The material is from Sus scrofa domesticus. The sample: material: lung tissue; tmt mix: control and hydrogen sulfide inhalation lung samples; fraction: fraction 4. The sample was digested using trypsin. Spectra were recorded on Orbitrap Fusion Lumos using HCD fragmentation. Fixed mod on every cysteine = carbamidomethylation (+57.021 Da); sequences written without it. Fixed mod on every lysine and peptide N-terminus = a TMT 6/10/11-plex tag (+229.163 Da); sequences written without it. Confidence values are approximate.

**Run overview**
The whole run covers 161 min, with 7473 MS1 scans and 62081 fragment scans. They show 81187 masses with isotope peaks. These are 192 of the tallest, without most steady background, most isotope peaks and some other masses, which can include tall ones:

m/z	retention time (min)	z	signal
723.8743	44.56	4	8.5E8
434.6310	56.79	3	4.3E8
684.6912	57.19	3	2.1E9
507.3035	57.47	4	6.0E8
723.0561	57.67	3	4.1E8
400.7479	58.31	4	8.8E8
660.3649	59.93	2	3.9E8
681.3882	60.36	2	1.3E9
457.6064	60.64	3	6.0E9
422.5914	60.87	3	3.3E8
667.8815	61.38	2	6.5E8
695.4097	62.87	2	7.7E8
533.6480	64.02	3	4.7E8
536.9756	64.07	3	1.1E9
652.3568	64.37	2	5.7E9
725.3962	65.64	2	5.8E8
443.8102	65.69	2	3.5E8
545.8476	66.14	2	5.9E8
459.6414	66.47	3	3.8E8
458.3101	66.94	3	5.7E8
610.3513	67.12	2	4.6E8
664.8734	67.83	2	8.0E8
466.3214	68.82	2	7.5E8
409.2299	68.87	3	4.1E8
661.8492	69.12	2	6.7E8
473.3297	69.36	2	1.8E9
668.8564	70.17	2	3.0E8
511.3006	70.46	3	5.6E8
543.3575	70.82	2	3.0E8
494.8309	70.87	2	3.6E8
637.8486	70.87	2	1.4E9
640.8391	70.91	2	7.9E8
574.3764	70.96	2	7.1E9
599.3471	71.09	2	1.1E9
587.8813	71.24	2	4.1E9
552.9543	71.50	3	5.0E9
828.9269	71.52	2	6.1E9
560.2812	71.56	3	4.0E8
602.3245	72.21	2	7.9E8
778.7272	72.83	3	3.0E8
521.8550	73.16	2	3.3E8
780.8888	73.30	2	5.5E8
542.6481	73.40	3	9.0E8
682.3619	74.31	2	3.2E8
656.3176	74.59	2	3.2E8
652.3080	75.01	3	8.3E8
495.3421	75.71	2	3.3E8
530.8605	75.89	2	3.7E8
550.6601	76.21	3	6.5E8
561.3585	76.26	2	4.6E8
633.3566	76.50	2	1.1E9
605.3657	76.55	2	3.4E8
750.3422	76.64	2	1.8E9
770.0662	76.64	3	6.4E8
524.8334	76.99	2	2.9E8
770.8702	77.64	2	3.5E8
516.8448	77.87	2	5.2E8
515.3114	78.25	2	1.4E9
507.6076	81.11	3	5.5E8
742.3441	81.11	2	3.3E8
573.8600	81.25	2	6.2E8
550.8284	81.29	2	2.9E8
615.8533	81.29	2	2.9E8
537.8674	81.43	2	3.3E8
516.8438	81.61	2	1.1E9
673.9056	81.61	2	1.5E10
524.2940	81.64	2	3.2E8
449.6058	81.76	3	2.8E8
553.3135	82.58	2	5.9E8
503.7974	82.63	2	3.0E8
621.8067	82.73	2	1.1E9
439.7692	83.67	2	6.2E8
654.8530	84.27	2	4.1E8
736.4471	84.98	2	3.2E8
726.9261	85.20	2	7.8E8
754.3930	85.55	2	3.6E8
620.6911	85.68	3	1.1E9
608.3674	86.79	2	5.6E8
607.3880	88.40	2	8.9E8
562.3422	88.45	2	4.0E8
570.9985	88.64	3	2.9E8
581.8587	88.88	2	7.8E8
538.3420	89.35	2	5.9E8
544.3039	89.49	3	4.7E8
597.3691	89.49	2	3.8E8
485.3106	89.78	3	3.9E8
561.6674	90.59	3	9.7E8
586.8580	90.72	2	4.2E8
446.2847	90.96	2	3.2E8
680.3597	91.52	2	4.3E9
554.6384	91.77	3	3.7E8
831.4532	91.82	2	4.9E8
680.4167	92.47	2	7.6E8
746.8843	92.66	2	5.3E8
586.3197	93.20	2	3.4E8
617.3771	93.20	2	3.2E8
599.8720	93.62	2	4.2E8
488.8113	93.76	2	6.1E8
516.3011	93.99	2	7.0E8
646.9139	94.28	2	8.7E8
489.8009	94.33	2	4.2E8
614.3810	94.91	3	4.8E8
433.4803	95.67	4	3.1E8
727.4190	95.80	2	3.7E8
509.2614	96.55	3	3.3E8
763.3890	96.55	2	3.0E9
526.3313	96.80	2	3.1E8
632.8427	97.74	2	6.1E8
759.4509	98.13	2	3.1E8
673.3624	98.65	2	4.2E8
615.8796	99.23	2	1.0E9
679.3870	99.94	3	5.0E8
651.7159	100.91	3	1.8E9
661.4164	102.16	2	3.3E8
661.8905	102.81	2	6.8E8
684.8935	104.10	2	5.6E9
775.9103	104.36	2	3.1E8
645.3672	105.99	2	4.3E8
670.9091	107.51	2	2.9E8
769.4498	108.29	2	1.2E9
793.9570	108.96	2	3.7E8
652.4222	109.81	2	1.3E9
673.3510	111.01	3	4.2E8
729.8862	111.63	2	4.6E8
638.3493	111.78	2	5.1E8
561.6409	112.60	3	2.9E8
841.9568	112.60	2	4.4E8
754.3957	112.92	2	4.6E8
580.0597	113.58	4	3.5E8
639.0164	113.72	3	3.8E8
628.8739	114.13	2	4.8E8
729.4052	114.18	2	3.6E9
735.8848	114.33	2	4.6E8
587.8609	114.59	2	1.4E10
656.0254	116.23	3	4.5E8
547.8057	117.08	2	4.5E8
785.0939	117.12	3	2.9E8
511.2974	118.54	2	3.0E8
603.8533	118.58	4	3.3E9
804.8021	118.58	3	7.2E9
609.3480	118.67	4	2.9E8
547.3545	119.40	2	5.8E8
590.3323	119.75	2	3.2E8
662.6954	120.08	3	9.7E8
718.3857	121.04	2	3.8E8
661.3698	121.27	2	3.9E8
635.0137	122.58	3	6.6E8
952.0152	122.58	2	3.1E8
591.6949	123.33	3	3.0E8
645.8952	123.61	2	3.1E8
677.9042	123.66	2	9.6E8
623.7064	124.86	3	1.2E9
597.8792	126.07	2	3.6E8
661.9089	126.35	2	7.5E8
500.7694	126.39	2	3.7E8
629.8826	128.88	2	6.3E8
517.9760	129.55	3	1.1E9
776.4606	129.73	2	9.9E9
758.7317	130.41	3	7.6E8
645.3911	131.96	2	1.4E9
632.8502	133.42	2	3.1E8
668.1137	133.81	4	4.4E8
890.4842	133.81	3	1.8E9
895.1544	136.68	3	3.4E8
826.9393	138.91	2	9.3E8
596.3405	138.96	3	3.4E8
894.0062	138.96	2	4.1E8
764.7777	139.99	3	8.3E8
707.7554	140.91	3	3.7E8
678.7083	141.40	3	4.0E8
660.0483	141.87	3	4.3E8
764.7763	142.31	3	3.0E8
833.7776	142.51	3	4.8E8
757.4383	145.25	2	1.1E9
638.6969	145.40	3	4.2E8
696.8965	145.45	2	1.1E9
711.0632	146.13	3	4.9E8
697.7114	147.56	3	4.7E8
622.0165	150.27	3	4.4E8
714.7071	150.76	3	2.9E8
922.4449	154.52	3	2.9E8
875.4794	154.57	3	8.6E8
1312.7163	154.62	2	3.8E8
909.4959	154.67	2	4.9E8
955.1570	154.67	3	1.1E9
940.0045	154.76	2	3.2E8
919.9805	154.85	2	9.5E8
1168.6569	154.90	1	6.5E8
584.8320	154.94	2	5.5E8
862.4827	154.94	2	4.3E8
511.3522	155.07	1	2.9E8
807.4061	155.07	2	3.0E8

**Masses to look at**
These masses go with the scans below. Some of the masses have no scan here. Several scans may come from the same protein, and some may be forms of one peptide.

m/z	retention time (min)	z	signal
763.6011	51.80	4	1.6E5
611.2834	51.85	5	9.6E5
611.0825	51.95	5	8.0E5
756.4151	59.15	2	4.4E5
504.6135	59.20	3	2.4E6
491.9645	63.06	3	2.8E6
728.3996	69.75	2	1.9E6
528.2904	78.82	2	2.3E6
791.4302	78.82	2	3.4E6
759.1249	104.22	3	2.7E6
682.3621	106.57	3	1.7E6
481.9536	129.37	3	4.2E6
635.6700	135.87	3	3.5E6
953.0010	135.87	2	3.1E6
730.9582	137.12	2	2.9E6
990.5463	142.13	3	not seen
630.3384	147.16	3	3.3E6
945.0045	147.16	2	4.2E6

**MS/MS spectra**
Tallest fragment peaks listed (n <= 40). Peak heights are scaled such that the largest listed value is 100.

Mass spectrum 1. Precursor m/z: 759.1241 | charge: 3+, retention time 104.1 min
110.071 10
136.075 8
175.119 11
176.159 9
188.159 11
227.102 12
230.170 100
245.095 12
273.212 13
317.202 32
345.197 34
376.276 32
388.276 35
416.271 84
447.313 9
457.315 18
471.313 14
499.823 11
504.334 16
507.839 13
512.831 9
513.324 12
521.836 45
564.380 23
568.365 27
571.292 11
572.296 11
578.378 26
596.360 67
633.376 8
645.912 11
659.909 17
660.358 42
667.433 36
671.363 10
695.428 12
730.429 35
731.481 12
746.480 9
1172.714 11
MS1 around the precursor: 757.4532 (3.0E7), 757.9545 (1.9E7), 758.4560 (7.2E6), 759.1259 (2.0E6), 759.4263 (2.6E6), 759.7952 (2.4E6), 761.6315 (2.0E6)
Matched peaks:
376.276  y1 +K
504.334  y2 +Q
633.376  y3 +E
730.429  y4 +P
317.202  b1 +S
731.481  b3 +GK
471.313  b5 2+ +PL
521.836  b6 2+ +T
578.378  b7 2+ +I
659.909  b8 2+ +Y
512.831  b6-H2O 2+
513.324  b6-NH3 2+
136.075  immonium Y
230.170  intact tag
Best candidate: SGKPLTIYVQPEQK (confidence 99%)

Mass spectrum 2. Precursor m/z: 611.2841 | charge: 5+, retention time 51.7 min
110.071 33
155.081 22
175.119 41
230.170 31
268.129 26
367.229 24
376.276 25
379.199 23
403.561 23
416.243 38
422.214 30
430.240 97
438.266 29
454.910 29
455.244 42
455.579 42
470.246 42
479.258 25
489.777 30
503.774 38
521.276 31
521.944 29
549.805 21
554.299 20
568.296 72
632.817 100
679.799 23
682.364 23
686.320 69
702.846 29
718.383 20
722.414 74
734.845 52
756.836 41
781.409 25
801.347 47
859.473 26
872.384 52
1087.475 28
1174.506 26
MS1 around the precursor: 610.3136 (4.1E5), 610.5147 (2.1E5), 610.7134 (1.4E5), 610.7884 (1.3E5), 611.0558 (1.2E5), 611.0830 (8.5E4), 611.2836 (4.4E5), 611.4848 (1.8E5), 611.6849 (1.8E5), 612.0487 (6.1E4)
Matched peaks:
175.119  y1 +R
470.246  y4 +ASH
686.320  y6 +SE
801.347  y7 +D
872.384  y8 +A
1087.475  y10 +SQ
1174.506  y11 +S
679.799  y13 2+ +PS
756.836  y15 2+ +PG
367.229  b1 +H
438.266  b2 +A
722.414  b5 +VGQ
859.473  b6 +H
430.240  b6 2+
503.774  b7 2+ +F
568.296  b8 2+ +E
379.199  b8 3+
632.817  b9 2+ +E
422.214  b9 3+
734.845  b11 2+ +M[Oxidation]G
155.081  int. PG
110.071  immonium H
230.170  intact tag
Best candidate: HAVGQHFEEM[Oxidation]GAPGPSSSQADSEASHR selected as M+1 (confidence 98%)

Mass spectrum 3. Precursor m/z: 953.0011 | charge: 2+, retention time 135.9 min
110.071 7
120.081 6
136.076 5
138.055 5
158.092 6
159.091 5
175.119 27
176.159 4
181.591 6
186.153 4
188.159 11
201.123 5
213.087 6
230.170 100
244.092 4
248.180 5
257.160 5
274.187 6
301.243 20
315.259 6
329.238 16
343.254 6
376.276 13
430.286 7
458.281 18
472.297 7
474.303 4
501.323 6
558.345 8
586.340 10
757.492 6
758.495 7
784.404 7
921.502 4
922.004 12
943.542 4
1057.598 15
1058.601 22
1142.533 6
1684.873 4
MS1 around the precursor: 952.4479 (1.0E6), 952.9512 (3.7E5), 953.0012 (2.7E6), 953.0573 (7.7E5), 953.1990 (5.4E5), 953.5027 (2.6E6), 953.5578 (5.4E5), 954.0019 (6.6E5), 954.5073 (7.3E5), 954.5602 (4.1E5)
Matched peaks:
175.119  y1 +R
274.187  y2 +V
474.303  y4 +SL
757.492  y7 +GLL
1057.598  y11
329.238  b1 +V
458.281  b2 +E
586.340  b3 +Q
158.092  y1-NH3
257.160  y2-NH3
784.404  b5-CH4SO
301.243  a1
430.286  a2
558.345  a3
244.092  int. GGE
230.170  intact tag
Best candidate: VEQM[Oxidation]DGGGEGLLSLVR (confidence 99%)

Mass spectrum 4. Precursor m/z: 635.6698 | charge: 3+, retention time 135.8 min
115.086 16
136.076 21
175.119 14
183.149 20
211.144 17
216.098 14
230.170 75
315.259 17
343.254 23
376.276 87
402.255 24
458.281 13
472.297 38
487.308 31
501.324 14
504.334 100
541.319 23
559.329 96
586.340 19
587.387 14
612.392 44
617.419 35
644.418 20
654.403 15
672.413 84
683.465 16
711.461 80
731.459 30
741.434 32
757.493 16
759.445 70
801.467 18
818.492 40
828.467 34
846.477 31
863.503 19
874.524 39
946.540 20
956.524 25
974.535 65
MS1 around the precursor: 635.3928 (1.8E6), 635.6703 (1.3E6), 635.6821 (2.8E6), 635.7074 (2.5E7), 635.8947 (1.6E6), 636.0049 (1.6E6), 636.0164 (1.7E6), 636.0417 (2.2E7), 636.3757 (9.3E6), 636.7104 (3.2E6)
Same neutral mass as scan 3, in a different charge state and at about the same time. Recurring here: that scan's b2, b3, y1 and y7.
Matched peaks:
175.119  y1 +R
587.387  y5
757.493  y7 +GL
458.281  b2 +VE
586.340  b3 +Q
230.170  intact tag
Best candidate: VEQM[Oxidation]DGGGEGLLSLVR (confidence 90%)
Probably mixed in: IESLSSQLSNLQK [z=3] - y1 376.276, b2 472.297, y2 504.334, b3 559.329, y3 617.419, b4 672.413, y4 731.459, b5 759.445, y5 818.492, b6 846.477, b7 974.535

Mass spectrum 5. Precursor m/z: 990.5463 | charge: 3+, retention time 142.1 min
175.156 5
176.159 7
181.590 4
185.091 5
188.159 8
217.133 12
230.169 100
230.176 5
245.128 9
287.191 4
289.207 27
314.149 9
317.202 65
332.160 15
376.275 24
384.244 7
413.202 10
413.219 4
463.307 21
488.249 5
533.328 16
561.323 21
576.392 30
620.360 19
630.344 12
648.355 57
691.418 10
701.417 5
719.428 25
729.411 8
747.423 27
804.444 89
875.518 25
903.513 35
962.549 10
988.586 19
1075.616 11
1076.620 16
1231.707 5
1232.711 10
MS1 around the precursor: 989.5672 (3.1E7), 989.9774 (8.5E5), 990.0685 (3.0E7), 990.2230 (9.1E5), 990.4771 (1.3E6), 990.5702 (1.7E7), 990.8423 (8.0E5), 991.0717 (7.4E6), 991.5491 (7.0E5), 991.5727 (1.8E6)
Matched peaks: no ion series assigned
Best candidate: no confident match
Several fragments fit a peptide of similar m/z: SPFSVGVSPSLDLSK [z=2] - y1 376.275, y2 463.307, b3 561.323, y3 576.392, b4 648.355, y4 691.418, b5 747.423, b6 804.444, b7 903.513, y7 988.586, y8 1075.616, y10 1231.707

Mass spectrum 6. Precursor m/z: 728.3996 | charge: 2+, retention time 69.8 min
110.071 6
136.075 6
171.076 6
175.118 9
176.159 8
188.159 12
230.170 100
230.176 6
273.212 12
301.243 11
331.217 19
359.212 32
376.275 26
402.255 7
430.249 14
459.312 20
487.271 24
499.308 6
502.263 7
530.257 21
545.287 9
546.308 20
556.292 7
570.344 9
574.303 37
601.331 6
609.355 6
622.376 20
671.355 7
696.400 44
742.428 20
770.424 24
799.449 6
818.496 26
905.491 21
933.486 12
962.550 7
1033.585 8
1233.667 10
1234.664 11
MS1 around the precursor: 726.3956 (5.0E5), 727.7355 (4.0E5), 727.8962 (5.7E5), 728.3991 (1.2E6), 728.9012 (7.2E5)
Matched peaks:
376.275  y1 +K
359.212  b1 +E
430.249  b2 +A
487.271  b3 +G
574.303  b4 +S
671.355  b5 +P
770.424  b6 +V
933.486  b7 +Y
459.312  y2-CH4SO
622.376  y3-CH4SO
818.496  y5-CH4SO
962.550  y7-CH4SO
1033.585  y8-CH4SO
556.292  b4-H2O
331.217  a1
402.255  a2
546.308  a4
742.428  a6
905.491  a7
696.400  precursor-CH4SO 2+
136.075  immonium Y
230.170  intact tag
Best candidate: EAGSPVYM[Oxidation]K (confidence 99%)

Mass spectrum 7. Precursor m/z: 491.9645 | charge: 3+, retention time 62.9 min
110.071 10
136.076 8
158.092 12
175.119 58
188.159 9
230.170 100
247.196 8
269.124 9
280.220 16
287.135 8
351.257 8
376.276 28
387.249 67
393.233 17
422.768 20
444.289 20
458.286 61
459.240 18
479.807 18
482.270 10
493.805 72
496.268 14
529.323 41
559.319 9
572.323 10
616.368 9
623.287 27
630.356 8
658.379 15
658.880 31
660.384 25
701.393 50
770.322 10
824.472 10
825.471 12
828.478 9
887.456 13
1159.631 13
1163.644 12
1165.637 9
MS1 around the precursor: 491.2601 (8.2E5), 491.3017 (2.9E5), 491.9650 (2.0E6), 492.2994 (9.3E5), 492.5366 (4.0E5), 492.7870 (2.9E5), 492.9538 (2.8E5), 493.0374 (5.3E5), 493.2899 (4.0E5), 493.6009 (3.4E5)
Matched peaks:
175.119  y1 +R
559.319  y5
630.356  y6 +A
701.393  y7 +A
887.456  y9 +AD
387.249  b3 2+ +KAD
422.768  b4 2+ +A
458.286  b5 2+ +A
493.805  b6 2+ +A
529.323  b7 2+ +A
158.092  y1-NH3
287.135  y2-NH3
230.170  intact tag
Best candidate: KADAAAAIER (confidence 99%)

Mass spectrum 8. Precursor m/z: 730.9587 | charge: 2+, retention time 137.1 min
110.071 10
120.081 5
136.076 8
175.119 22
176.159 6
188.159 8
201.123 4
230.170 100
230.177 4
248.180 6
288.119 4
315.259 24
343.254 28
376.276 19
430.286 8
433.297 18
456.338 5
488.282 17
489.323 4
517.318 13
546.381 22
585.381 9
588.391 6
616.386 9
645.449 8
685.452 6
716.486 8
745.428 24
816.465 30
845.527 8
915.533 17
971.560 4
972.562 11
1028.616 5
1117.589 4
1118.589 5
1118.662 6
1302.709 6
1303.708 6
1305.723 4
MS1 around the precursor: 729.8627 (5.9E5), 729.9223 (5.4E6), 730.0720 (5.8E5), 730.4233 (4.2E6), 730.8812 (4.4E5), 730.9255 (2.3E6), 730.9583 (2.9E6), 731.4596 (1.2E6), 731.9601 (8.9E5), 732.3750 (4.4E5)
Matched peaks:
376.276  y1 +K
433.297  y2 +G
546.381  y3 +L
645.449  y4 +V
716.486  y5 +A
845.527  y6 +E
1118.662  y9 +SSV
343.254  b1 +I
430.286  b2 +S
517.318  b3 +S
616.386  b4 +V
745.428  b5 +E
816.465  b6 +A
915.533  b7 +V
1028.616  b8 +L
315.259  a1
489.323  a3
588.391  a4
230.170  intact tag
Best candidate: ISSVEAVLGK (confidence 99%)

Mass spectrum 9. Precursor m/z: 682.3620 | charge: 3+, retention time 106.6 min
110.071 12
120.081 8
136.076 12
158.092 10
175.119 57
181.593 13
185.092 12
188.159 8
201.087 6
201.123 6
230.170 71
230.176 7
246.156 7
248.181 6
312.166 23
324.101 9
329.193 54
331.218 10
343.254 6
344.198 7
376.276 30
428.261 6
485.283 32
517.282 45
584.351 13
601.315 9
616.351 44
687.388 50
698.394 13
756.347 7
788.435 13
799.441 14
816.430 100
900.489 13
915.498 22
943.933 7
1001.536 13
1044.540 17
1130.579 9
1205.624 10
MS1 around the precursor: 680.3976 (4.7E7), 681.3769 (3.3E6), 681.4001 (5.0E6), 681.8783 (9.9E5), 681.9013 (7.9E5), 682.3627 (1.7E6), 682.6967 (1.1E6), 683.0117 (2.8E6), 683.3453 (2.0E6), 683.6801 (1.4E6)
Matched peaks:
175.119  y1 +R
329.193  y3 +PG
428.261  y4 +V
485.283  y5 +G
584.351  y6 +V
698.394  y7 +N
799.441  y8 +T
900.489  y9 +T
1001.536  y10 +T
1130.579  y11 +E
331.218  b1 +T
517.282  b3 +AD
616.351  b4 +V
687.388  b5 +A
816.430  b6 +E
915.498  b7 +V
1044.540  b8 +E
158.092  y1-NH3
312.166  y3-NH3
788.435  a6
201.087  int. AE
230.170  intact tag
Best candidate: TADVAEVETTTNVGVPGR (confidence 99%)

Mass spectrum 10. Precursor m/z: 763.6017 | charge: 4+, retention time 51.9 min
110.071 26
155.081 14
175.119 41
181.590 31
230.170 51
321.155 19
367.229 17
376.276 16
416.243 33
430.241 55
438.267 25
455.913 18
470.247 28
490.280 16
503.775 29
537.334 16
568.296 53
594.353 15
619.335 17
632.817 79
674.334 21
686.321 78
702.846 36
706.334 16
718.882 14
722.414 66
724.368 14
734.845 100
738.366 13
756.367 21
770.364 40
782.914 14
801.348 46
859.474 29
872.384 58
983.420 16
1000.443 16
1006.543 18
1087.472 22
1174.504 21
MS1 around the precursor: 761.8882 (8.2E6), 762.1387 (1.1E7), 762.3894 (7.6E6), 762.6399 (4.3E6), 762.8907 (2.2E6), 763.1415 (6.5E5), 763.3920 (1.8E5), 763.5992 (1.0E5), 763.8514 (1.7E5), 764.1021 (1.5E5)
Matched peaks:
175.119  y1 +R
470.247  y4 +ASH
686.321  y6 +SE
801.348  y7 +D
872.384  y8 +A
1000.443  y9 +Q
1087.472  y10 +S
1174.504  y11 +S
367.229  b1 +H
438.267  b2 +A
537.334  b3 +V
594.353  b4 +G
722.414  b5 +Q
859.474  b6 +H
430.241  b6 2+
1006.543  b7 +F
503.775  b7 2+
568.296  b8 2+ +E
632.817  b9 2+ +E
706.334  b10 2+ +M[Oxidation]
734.845  b11 2+ +G
770.364  b12 2+ +A
983.420  y9-NH3
155.081  int. PG
110.071  immonium H
230.170  intact tag
Best candidate: HAVGQHFEEM[Oxidation]GAPGPSSSQADSEASHR (confidence 99%)

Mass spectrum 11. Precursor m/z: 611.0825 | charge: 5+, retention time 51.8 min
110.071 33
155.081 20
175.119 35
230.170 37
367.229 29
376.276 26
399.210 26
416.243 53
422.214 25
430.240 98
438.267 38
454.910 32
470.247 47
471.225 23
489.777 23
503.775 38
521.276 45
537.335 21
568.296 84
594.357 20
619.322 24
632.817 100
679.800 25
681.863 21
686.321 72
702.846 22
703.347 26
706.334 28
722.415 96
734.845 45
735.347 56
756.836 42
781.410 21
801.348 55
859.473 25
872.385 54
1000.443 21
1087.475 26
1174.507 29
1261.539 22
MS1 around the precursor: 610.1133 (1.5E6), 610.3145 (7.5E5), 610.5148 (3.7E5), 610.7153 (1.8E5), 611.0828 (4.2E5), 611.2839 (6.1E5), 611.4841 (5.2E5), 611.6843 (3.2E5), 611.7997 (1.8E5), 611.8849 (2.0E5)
The same neutral mass as scan 10, in a different charge state and at about the same time. Recurring here: scan 10's y1, y4, y6, y7, y8, y9, y10 and y11.
Matched peaks:
175.119  y1 +R
399.210  y3 +SH
470.247  y4 +A
686.321  y6 +SE
801.348  y7 +D
872.385  y8 +A
1000.443  y9 +Q
1087.475  y10 +S
1174.507  y11 +S
1261.539  y12 +S
679.800  y13 2+ +P
756.836  y15 2+ +PG
367.229  b1 +H
438.267  b2 +A
537.335  b3 +V
594.357  b4 +G
722.415  b5 +Q
859.473  b6 +H
430.240  b6 2+
503.775  b7 2+ +F
568.296  b8 2+ +E
632.817  b9 2+ +E
422.214  b9 3+
706.334  b10 2+ +M[Oxidation]
471.225  b10 3+
734.845  b11 2+ +G
155.081  int. PG
110.071  immonium H
230.170  intact tag
735.347  b11 2+ isotope
Best candidate: HAVGQHFEEM[Oxidation]GAPGPSSSQADSEASHR (confidence 99%)

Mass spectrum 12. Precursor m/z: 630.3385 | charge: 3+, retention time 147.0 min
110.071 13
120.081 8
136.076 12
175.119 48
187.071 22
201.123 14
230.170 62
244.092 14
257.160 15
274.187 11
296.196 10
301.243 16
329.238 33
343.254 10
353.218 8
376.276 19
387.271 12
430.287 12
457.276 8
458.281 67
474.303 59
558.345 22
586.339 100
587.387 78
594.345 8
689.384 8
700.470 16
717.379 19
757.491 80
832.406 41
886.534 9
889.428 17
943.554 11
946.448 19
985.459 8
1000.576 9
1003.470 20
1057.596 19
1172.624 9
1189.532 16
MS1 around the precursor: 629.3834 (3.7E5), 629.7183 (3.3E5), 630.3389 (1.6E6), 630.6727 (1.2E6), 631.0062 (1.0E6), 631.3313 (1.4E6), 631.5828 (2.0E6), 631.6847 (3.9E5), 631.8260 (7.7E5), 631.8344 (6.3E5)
Compared with scan 4, this peptide measures about 15.99 Da lighter. The peaks in common include scan 4's b2, b3, y1, y5 and y7.
Matched peaks:
175.119  y1 +R
274.187  y2 +V
387.271  y3 +L
474.303  y4 +S
587.387  y5 +L
700.470  y6 +L
757.491  y7 +G
886.534  y8 +E
943.554  y9 +G
1000.576  y10 +G
1057.596  y11 +G
1172.624  y12 +D
329.238  b1 +V
458.281  b2 +E
586.339  b3 +Q
717.379  b4 +M
832.406  b5 +D
889.428  b6 +G
946.448  b7 +G
1003.470  b8 +G
1189.532  b10 +EG
257.160  y2-NH3
457.276  y4-NH3
985.459  b8-H2O
301.243  a1
430.287  a2
558.345  a3
689.384  a4
187.071  int. GE
201.123  int. LS
244.092  int. GGE
230.170  intact tag
Best candidate: VEQMDGGGEGLLSLVR (confidence 99%)

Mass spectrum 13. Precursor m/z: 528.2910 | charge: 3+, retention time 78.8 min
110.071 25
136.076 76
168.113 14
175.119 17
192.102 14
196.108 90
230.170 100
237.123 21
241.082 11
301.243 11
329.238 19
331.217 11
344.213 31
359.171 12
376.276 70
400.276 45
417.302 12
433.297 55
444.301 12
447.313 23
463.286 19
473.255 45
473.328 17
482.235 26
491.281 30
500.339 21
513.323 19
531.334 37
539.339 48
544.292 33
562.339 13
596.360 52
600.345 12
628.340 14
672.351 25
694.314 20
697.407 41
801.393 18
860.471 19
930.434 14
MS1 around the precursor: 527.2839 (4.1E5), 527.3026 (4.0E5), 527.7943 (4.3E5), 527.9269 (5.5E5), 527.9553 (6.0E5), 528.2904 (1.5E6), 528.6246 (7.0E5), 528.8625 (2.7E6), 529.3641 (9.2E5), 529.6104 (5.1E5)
Matched peaks:
376.276  y1 +K
539.339  y2 +Y
344.213  b1 +N
473.255  b2 +E
544.292  b3 +A
672.351  b4 +Q
801.393  b5 +E
930.434  b6 +E
136.076  immonium Y
230.170  intact tag
Best candidate: NEAQEEIYK selected as M+1 (confidence 99%)

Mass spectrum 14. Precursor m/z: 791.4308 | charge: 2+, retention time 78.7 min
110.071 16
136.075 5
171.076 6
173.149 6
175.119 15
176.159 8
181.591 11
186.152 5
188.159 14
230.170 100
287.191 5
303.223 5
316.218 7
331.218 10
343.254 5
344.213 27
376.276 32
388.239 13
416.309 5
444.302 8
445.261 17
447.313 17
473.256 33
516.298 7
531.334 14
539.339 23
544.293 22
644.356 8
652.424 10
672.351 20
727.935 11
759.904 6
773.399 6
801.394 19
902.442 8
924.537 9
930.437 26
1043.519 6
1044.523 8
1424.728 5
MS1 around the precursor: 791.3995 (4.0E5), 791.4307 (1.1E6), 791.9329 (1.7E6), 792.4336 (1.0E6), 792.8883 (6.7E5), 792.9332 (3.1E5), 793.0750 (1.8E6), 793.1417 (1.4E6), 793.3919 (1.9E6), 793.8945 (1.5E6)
Matched peaks:
376.276  y1 +K
539.339  y2 +Y
652.424  y3 +I
344.213  b1 +N
473.256  b2 +E
544.293  b3 +A
672.351  b4 +Q
801.394  b5 +E
930.437  b6 +E
1043.519  b7 +I
316.218  a1
445.261  a2
516.298  a3
644.356  a4
773.399  a5
902.442  a6
136.075  immonium Y
230.170  intact tag
Best candidate: NEAQEEIYK (confidence 99%)

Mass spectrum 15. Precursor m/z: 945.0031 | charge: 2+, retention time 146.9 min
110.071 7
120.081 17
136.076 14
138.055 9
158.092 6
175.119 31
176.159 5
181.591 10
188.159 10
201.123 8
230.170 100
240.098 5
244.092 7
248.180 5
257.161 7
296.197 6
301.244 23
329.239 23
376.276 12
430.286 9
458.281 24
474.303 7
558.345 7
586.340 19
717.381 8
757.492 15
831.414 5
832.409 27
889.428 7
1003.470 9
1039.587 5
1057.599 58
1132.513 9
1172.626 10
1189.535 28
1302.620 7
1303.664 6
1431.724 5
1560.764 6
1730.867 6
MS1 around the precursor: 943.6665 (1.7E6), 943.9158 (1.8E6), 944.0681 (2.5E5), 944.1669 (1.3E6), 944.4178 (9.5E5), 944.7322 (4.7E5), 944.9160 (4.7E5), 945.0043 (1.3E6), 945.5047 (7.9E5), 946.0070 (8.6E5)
Same neutral mass as scan 12, at another charge and at about the same time. Shared peaks include scan 12's b6, b8, b10, y1, y4, y7, y11 and y12.
Matched peaks:
175.119  y1 +R
474.303  y4 +SLV
757.492  y7 +GLL
1057.599  y11
1172.626  y12 +D
1303.664  y13 +M
1431.724  y14 +Q
1560.764  y15 +E
329.239  b1 +V
458.281  b2 +E
586.340  b3 +Q
717.381  b4 +M
832.409  b5 +D
889.428  b6 +G
1003.470  b8 +GG
1132.513  b9 +E
1189.535  b10 +G
1302.620  b11 +L
158.092  y1-NH3
257.161  y2-NH3
1039.587  y11-H2O
301.244  a1
430.286  a2
558.345  a3
201.123  int. LS
244.092  int. GGE
230.170  intact tag
Best candidate: VEQMDGGGEGLLSLVR (confidence 99%)

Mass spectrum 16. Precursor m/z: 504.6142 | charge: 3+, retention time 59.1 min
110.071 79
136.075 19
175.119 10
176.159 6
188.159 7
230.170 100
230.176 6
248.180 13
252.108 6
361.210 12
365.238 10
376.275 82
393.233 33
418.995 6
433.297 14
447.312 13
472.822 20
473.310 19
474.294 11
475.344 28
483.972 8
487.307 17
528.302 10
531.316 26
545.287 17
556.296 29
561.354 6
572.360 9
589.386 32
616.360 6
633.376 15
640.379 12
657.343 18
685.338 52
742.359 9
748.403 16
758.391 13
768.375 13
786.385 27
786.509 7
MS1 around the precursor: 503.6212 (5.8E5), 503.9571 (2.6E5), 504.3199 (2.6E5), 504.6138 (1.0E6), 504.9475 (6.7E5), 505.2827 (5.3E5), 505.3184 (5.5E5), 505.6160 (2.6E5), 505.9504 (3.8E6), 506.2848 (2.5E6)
Matched peaks:
376.275  y1 +K
475.344  y2 +V
589.386  y3 +N
393.233  b1 +Y
556.296  b2 +Y
685.338  b3 +E
786.385  b4 +T
572.360  y3-NH3
768.375  b4-H2O
365.238  a1
528.302  a2
657.343  a3
758.391  a4
252.108  int. HN
110.071  immonium H
136.075  immonium Y
230.170  intact tag
Best candidate: YYETHNVK (confidence 99%)

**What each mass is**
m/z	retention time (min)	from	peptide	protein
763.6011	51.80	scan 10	HAVGQHFEEM[Oxidation]GAPGPSSSQADSEASHR	SUN domain-containing protein (A0A8D0XST3)
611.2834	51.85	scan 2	HAVGQHFEEM[Oxidation]GAPGPSSSQADSEASHR selected as M+1	SUN domain-containing protein (A0A8D0XST3)
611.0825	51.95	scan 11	HAVGQHFEEM[Oxidation]GAPGPSSSQADSEASHR	SUN domain-containing protein (A0A8D0XST3)
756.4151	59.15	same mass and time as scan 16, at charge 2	YYETHNVK	GNL2
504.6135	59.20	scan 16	YYETHNVK	GNL2
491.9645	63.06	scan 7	KADAAAAIER	ATP-binding cassette sub-family A member 9 isoform X1 (A0A480IVM8)
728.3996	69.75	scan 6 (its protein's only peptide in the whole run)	EAGSPVYM[Oxidation]K	Protein arginine methyltransferase NDUFAF7 (A0A481DL46) (rests on one peptide)
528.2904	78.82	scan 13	NEAQEEIYK selected as M+1	GNL2
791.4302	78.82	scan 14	NEAQEEIYK	GNL2
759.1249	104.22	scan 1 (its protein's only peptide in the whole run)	SGKPLTIYVQPEQK	ENPEP (rests on one peptide)
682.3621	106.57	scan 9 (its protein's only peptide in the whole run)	TADVAEVETTTNVGVPGR	SNED1 (rests on one peptide)
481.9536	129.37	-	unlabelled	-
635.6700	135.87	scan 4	VEQM[Oxidation]DGGGEGLLSLVR	SUN domain-containing protein (A0A8D0XST3)
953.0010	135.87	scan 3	VEQM[Oxidation]DGGGEGLLSLVR	SUN domain-containing protein (A0A8D0XST3)
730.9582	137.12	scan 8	ISSVEAVLGK	SUN domain-containing protein (A0A8D0XST3)
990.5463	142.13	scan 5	unlabelled	-
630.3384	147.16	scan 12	VEQMDGGGEGLLSLVR	SUN domain-containing protein (A0A8D0XST3)
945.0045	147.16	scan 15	VEQMDGGGEGLLSLVR	SUN domain-containing protein (A0A8D0XST3)

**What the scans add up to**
- Scans 2, 3, 4, 8, 10, 11, 12 and 15: 3 peptides of SUN domain-containing protein (A0A8D0XST3). These scans cover residues 507-549 and 555-564 of its 969 residues.
- Scans 13, 14 and 16: 2 peptides of Nucleolar GTP-binding protein 2 (GNL2, A0A8D0JEU1). These scans cover residues 191-199 and 697-704 of its 730 residues.